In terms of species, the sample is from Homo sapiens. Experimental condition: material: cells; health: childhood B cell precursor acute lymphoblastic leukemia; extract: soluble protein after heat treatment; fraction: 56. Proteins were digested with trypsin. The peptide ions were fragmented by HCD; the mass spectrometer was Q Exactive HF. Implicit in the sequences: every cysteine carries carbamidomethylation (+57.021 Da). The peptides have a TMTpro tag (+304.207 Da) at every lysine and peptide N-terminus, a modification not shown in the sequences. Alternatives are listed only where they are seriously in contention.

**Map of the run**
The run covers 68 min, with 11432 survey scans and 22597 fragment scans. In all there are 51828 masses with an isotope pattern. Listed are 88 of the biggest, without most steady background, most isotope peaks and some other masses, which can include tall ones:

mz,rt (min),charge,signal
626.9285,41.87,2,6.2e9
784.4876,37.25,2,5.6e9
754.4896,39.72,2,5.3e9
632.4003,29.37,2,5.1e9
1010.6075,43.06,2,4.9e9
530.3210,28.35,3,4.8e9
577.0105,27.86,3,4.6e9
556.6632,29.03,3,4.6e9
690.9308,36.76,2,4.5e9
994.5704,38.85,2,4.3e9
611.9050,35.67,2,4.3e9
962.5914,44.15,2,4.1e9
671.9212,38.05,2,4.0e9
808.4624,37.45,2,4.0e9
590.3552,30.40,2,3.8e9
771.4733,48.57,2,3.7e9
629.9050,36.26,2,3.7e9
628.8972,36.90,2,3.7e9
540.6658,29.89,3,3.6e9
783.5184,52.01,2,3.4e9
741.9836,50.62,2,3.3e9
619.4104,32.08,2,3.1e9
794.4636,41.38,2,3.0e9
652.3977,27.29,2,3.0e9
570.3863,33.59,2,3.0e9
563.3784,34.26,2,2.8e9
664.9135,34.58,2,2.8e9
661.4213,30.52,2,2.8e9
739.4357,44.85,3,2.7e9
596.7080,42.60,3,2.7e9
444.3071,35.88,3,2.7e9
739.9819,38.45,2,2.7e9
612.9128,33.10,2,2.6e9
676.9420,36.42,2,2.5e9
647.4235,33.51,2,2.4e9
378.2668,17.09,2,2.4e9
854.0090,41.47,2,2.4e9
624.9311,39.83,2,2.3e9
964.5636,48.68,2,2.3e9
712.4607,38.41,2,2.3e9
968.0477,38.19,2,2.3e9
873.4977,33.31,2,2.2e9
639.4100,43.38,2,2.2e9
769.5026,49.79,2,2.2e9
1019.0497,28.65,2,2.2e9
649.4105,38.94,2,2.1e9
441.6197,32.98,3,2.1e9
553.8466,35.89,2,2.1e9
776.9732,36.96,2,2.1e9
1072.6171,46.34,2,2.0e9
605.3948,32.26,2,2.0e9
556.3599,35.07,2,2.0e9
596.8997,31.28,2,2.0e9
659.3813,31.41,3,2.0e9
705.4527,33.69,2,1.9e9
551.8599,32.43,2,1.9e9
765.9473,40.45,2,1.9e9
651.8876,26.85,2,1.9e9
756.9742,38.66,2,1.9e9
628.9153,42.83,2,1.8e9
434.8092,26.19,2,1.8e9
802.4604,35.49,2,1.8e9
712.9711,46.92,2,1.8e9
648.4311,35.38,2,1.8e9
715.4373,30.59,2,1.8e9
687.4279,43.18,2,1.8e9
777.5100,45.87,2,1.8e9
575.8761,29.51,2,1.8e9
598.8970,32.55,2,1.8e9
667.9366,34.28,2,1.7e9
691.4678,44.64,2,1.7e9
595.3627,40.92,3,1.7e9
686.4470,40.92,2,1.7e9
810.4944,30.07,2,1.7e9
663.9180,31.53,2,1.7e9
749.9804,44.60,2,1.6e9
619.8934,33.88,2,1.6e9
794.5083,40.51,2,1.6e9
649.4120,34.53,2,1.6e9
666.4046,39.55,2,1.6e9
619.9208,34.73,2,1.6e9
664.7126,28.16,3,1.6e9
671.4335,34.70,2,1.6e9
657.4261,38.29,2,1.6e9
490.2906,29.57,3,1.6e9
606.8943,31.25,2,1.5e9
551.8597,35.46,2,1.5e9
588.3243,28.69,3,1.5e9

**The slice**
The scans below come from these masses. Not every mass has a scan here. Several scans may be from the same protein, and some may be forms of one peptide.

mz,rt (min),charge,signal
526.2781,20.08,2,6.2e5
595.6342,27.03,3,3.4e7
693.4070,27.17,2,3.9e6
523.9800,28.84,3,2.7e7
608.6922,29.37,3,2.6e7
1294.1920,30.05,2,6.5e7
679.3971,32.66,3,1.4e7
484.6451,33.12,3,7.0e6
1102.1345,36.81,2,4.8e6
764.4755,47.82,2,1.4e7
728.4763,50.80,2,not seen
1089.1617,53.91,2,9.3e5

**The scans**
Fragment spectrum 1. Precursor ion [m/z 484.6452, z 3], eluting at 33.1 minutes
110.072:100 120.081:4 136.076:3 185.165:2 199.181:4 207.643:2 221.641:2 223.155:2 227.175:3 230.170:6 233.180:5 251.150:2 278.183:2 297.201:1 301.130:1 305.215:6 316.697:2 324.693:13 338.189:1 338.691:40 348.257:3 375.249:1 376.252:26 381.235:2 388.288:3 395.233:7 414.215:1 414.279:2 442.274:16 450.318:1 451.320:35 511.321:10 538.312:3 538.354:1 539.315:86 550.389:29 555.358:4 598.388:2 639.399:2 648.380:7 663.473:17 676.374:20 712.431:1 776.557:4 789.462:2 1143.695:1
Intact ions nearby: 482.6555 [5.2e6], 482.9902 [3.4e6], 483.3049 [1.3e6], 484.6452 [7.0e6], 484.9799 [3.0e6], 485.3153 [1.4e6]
Proposed peptide: AYHLLVK, 0.98
Source protein: Methionine synthase (MTR, Q99707)
Assigned peaks:
* 451.32 = y1 +K
* 550.39 = y2 +V
* 663.47 = y3 +L
* 776.56 = y4 +L
* 376.25 = b1 +A
* 539.32 = b2 +Y
* 676.37 = b3 +H
* 338.69 = b3^2
* 789.46 = b4 +L
* 395.23 = b4^2
* 348.26 = a1
* 511.32 = a2
* 648.38 = a3
* 199.18 = internal LL-CO
* 223.16 = internal HL-CO
* 227.18 = internal LL
* 251.15 = internal HL
* 301.13 = internal YH
* 414.22 = internal YHL
* 110.07 = immonium H
* 136.08 = immonium Y
* 305.22 = cleaved tag

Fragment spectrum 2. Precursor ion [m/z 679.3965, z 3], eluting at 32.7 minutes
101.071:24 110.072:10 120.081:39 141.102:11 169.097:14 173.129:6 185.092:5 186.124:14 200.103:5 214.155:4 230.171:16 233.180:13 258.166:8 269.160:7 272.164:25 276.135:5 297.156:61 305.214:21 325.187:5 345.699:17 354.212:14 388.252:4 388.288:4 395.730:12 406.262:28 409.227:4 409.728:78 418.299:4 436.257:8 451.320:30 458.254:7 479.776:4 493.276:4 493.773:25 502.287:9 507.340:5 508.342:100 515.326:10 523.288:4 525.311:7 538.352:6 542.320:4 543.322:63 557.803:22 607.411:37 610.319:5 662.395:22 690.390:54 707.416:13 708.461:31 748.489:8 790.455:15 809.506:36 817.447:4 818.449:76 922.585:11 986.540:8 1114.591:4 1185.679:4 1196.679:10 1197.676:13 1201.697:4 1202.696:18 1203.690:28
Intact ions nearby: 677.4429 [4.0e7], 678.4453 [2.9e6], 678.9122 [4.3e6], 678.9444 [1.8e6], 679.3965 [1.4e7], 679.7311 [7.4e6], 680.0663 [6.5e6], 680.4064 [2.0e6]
Proposed peptide: THFQPAQLTTVGK, 0.99
Source protein: Adenylosuccinate lyase (ADSL, P30566)
Assigned peaks:
* 451.32 = y1 +K
* 508.34 = y2 +G
* 607.41 = y3 +V
* 708.46 = y4 +T
* 809.51 = y5 +T
* 922.59 = y6 +L
* 406.26 = b1 +T
* 543.32 = b2 +H
* 272.16 = b2^2
* 690.39 = b3 +F
* 345.70 = b3^2
* 818.45 = b4 +Q
* 409.73 = b4^2
* 458.25 = b5^2 +P
* 986.54 = b6 +A
* 493.77 = b6^2
* 1114.59 = b7 +Q
* 557.80 = b7^2
* 525.31 = b2-H2O
* 515.33 = a2
* 662.40 = a3
* 790.46 = a4
* 141.10 = internal PA-CO
* 169.10 = internal PA
* 200.10 = internal AQ
* 276.14 = internal FQ
* 297.16 = internal QPA
* 101.07 = immonium Q
* 110.07 = immonium H
* 120.08 = immonium F
* 305.21 = cleaved tag

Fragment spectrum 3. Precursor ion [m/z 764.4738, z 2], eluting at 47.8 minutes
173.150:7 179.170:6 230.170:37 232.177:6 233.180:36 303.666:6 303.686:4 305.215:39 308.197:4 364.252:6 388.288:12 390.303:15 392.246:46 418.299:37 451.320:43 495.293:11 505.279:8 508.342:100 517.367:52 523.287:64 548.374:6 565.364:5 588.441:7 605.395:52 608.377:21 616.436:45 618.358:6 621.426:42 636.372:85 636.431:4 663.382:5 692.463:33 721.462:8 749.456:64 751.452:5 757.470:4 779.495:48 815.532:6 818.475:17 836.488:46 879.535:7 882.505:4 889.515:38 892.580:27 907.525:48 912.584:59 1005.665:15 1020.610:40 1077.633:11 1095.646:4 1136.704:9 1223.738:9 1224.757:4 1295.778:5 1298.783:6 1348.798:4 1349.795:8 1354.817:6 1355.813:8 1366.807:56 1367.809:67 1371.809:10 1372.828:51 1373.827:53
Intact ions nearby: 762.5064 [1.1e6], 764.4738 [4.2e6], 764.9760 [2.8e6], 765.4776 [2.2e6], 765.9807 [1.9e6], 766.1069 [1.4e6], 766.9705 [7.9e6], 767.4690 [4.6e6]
Proposed peptide: SMLLSAIGK, 0.99
Source protein: ATP-binding cassette sub-family F member 2 (ABCF2, Q9UG63)
Assigned peaks:
* 451.32 = y1 +K
* 508.34 = y2 +G
* 621.43 = y3 +I
* 692.46 = y4 +A
* 779.50 = y5 +S
* 892.58 = y6 +L
* 1005.67 = y7 +L
* 1136.70 = y8 +M
* 392.25 = b1 +S
* 523.29 = b2 +M
* 636.37 = b3 +L
* 749.46 = b4 +L
* 836.49 = b5 +S
* 907.53 = b6 +A
* 1020.61 = b7 +I
* 1077.63 = b8 +G
* 505.28 = b2-H2O
* 618.36 = b3-H2O
* 818.48 = b5-H2O
* 889.52 = b6-H2O
* 364.25 = a1
* 495.29 = a2
* 608.38 = a3
* 721.46 = a4
* 879.54 = a6
* 305.22 = cleaved tag
Likely co-fragmented peptide: IVVPPLPGK/2 at m/z 764.51, with b2 517.37, y3 605.40, b3 616.44, y5 815.53, y6 912.58

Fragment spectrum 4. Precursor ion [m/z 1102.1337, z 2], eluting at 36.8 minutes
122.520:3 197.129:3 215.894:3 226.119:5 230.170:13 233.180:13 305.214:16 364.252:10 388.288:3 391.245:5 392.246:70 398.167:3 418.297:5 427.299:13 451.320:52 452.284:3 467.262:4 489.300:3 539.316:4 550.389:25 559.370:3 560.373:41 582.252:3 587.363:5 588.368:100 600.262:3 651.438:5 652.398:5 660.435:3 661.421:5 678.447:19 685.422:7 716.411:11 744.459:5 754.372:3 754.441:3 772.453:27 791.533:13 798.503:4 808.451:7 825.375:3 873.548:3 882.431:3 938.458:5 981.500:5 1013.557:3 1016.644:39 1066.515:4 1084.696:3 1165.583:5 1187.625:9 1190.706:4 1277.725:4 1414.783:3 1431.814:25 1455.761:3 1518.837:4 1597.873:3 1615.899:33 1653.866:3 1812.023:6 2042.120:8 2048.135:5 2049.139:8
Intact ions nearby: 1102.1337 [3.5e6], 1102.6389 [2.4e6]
Proposed peptide: SPVPSPGSSSPQLQVK, 0.99
Source protein: MICAL-like protein 1 (MICALL1, Q8N3F8)
Assigned peaks:
* 451.32 = y1 +K
* 550.39 = y2 +V
* 678.45 = y3 +Q
* 791.53 = y4 +L
* 1016.64 = y6 +PQ
* 1190.71 = y8 +SS
* 1431.81 = y11 +PGS
* 716.41 = y11^2
* 1518.84 = y12 +S
* 1615.90 = y13 +P
* 808.45 = y13^2
* 1812.02 = y15 +PV
* 392.25 = b1 +S
* 489.30 = b2 +P
* 588.37 = b3 +V
* 685.42 = b4 +P
* 772.45 = b5 +S
* 1013.56 = b8 +PGS
* 1187.63 = b10 +SS
* 1653.87 = b14
* 660.44 = y3-H2O
* 661.42 = y3-NH3
* 1414.78 = y11-NH3
* 754.44 = b5-H2O
* 364.25 = a1
* 560.37 = a3
* 744.46 = a5
* 197.13 = internal PV
* 226.12 = internal PQ
* 467.26 = internal PQLQ
* 305.21 = cleaved tag

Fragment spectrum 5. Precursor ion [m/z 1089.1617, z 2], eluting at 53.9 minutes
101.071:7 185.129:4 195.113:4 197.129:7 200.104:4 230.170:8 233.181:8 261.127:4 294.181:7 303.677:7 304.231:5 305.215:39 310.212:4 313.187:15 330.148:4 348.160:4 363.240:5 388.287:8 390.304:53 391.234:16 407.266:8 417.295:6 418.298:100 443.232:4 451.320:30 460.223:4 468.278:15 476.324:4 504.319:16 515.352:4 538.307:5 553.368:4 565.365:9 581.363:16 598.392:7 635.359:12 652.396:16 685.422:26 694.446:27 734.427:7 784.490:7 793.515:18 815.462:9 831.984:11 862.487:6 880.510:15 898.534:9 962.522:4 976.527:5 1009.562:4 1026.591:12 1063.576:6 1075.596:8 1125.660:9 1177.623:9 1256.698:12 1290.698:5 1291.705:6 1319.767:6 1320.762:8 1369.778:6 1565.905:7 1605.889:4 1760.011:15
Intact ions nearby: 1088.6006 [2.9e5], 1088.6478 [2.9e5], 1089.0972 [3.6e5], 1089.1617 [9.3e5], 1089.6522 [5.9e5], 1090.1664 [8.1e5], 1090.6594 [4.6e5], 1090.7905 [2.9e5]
Proposed peptide: IPPPVIMVQNVSFK, 0.90
Source protein: ATP-binding cassette sub-family F member 2 (ABCF2, Q9UG63)
Assigned peaks:
* 451.32 = y1 +K
* 598.39 = y2 +F
* 685.42 = y3 +S
* 784.49 = y4 +V
* 898.53 = y5 +N
* 1026.59 = y6 +Q
* 1125.66 = y7 +V
* 1256.70 = y8 +M
* 1369.78 = y9 +I
* 1565.91 = y11 +PV
* 831.98 = y12^2 +P
* 1760.01 = y13 +P
* 880.51 = y13^2
* 418.30 = b1 +I
* 515.35 = b2 +P
* 581.36 = y2-NH3
* 1009.56 = y6-NH3
* 390.30 = a1
* 195.11 = internal PP
* 197.13 = internal PV
* 294.18 = internal PPV
* 310.21 = internal PVI
* 391.23 = internal PPPV
* 407.27 = internal PPVI
* 504.32 = internal PPPVI
* 538.31 = internal PPVIM
* 635.36 = internal PPPVIM
* 101.07 = immonium Q
* 305.22 = cleaved tag

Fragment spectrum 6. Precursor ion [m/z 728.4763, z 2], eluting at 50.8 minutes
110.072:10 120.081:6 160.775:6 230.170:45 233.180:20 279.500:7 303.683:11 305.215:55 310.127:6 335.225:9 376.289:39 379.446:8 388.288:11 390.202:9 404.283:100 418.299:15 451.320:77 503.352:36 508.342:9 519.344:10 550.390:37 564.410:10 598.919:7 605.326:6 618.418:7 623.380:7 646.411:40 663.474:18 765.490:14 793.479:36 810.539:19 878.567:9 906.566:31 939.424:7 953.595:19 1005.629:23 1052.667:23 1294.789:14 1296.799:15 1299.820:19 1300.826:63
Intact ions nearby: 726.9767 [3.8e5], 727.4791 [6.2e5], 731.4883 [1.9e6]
Proposed peptide: VVE(me)FLVK, 0.90
Source protein: Cyclin-dependent kinase 4 inhibitor C (CDKN2C, P42773)
Assigned peaks:
* 451.32 = y1 +K
* 550.39 = y2 +V
* 663.47 = y3 +L
* 810.54 = y4 +F
* 953.60 = y5 +E(me)
* 1052.67 = y6 +V
* 404.28 = b1 +V
* 503.35 = b2 +V
* 646.41 = b3 +E(me)
* 793.48 = b4 +F
* 906.57 = b5 +L
* 1005.63 = b6 +V
* 376.29 = a1
* 618.42 = a3
* 878.57 = a5
* 390.20 = internal VE(me)F
* 120.08 = immonium F
* 305.22 = cleaved tag

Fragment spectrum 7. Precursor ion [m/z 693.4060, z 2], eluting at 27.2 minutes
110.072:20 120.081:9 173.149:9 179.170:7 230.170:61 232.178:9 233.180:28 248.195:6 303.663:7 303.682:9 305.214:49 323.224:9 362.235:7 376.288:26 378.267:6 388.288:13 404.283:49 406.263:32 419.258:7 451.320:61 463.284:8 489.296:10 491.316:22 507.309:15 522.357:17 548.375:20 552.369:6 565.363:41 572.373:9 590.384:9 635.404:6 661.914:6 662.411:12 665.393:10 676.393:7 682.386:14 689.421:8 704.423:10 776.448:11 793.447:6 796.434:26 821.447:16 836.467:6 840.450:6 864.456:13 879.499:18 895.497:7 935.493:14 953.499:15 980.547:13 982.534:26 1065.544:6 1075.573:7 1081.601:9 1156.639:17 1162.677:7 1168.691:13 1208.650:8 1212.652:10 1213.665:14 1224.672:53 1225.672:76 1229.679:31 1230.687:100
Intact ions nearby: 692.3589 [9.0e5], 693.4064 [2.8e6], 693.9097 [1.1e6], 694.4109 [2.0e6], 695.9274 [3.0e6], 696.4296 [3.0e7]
Proposed peptide: VSVNCAK, 0.99
Source protein: Oxysterol-binding protein-related protein 11 (OSBPL11, Q9BXB4)
Assigned peaks:
* 451.32 = y1 +K
* 522.36 = y2 +A
* 682.39 = y3 +C
* 796.43 = y4 +N
* 895.50 = y5 +V
* 982.53 = y6 +S
* 404.28 = b1 +V
* 491.32 = b2 +S
* 590.38 = b3 +V
* 704.42 = b4 +N
* 864.46 = b5 +C
* 935.49 = b6 +A
* 572.37 = b3-H2O
* 376.29 = a1
* 836.47 = a5
* 305.21 = cleaved tag

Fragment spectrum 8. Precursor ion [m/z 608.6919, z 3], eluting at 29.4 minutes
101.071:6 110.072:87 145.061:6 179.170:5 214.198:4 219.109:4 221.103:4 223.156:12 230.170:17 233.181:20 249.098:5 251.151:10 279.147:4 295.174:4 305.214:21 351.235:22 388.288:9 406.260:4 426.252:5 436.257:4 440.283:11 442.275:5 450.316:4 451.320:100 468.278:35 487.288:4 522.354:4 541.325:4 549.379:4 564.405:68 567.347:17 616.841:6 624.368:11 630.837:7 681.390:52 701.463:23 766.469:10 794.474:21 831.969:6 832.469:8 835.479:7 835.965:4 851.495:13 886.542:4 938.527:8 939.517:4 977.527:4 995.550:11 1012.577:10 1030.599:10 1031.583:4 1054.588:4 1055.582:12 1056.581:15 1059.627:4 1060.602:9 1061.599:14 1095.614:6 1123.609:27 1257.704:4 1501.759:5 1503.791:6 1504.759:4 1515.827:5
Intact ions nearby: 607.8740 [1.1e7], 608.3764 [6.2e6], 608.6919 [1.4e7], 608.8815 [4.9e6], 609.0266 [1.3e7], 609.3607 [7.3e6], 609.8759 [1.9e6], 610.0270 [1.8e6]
Proposed peptide: YVGGIGSGQHLK, 0.99
Source protein: HEAT repeat-containing protein 5B (HEATR5B, Q9P2D3)
Assigned peaks:
* 451.32 = y1 +K
* 564.41 = y2 +L
* 701.46 = y3 +H
* 351.24 = y3^2
* 886.54 = y5 +GQ
* 487.29 = y6^2 +S
* 1030.60 = y7 +G
* 468.28 = b1 +Y
* 567.35 = b2 +V
* 624.37 = b3 +G
* 681.39 = b4 +G
* 794.47 = b5 +I
* 851.50 = b6 +G
* 938.53 = b7 +S
* 995.55 = b8 +G
* 1123.61 = b9 +Q
* 630.84 = b10^2 +H
* 440.28 = a1
* 1095.61 = a9
* 145.06 = internal GS
* 223.16 = internal HL-CO
* 251.15 = internal HL
* 101.07 = immonium Q
* 110.07 = immonium H
* 305.21 = cleaved tag

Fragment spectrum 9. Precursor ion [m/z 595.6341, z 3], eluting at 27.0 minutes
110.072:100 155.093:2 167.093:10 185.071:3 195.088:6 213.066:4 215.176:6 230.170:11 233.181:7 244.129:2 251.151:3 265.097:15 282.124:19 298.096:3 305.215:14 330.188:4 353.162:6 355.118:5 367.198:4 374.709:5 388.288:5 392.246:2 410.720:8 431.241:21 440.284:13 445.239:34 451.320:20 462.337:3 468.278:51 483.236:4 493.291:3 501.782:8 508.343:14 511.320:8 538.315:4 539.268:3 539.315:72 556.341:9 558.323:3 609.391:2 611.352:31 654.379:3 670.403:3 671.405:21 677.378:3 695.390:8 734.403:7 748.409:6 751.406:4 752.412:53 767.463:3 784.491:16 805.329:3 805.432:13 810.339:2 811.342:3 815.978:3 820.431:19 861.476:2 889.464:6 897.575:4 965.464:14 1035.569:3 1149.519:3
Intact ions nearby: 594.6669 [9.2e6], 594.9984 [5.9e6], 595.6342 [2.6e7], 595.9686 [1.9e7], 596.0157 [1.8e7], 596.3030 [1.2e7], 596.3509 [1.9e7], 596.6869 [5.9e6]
Proposed peptide: unassigned

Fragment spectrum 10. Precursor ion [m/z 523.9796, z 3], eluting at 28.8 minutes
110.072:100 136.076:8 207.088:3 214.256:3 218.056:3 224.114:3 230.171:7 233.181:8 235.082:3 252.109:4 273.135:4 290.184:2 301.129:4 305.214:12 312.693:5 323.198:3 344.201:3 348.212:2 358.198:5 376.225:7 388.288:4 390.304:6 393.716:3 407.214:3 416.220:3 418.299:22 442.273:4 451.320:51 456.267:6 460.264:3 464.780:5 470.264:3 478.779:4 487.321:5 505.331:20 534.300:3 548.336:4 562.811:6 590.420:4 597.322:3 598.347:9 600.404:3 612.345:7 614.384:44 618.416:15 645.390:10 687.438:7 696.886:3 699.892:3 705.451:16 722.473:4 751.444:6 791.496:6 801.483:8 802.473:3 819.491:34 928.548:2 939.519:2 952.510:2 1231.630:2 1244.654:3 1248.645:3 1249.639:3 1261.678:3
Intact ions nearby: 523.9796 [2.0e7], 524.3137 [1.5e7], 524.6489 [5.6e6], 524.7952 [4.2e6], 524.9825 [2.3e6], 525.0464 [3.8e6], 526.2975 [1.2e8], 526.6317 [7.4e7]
Proposed peptide: ISLSNHYK, 0.99
Source protein: Oxysterol-binding protein-related protein 11 (OSBPL11, Q9BXB4)
Assigned peaks:
* 451.32 = y1 +K
* 614.38 = y2 +Y
* 751.44 = y3 +H
* 376.23 = y3^2
* 952.51 = y5 +SN
* 418.30 = b1 +I
* 505.33 = b2 +S
* 618.42 = b3 +L
* 705.45 = b4 +S
* 819.49 = b5 +N
* 478.78 = b6^2 +H
* 487.32 = b2-H2O
* 600.40 = b3-H2O
* 687.44 = b4-H2O
* 801.48 = b5-H2O
* 939.52 = b6-NH3
* 470.26 = b6-NH3^2
* 390.30 = a1
* 590.42 = a3
* 791.50 = a5
* 224.11 = internal NH-CO
* 252.11 = internal NH
* 273.14 = internal HY-CO
* 301.13 = internal HY
* 110.07 = immonium H
* 136.08 = immonium Y
* 305.21 = cleaved tag

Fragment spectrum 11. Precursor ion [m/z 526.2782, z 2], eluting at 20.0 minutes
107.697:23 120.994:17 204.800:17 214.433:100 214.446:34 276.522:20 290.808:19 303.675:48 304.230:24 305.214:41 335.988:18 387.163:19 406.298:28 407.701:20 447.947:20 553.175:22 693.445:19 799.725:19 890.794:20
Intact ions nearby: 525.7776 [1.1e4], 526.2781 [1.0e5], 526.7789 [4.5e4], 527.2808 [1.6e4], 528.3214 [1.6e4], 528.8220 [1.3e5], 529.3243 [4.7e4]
Proposed peptide: unknown

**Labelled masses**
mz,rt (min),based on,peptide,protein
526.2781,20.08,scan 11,no label,-
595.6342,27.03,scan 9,no label,-
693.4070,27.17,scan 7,VSVNCAK,OSBPL11
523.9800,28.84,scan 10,ISLSNHYK,OSBPL11
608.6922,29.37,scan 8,YVGGIGSGQHLK,HEATR5B
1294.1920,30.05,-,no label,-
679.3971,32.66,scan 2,THFQPAQLTTVGK,ADSL
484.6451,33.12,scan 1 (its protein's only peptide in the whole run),AYHLLVK,MTR (rests on one peptide)
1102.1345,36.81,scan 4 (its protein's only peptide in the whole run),SPVPSPGSSSPQLQVK,MICALL1 (rests on one peptide)
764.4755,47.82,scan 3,SMLLSAIGK,ABCF2
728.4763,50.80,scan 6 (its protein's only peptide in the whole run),VVE(me)FLVK,CDKN2C (rests on one peptide)
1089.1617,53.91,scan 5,IPPPVIMVQNVSFK,ABCF2

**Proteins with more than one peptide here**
- Scans 3 and 5: 2 peptides of ATP-binding cassette sub-family F member 2 (ABCF2, Q9UG63). These scans cover residues 125-133 and 391-404 of its 623 residues.
- Scans 7 and 10: 2 peptides of Oxysterol-binding protein-related protein 11 (OSBPL11, Q9BXB4). These scans cover residues 300-307 and 587-593 of its 747 residues.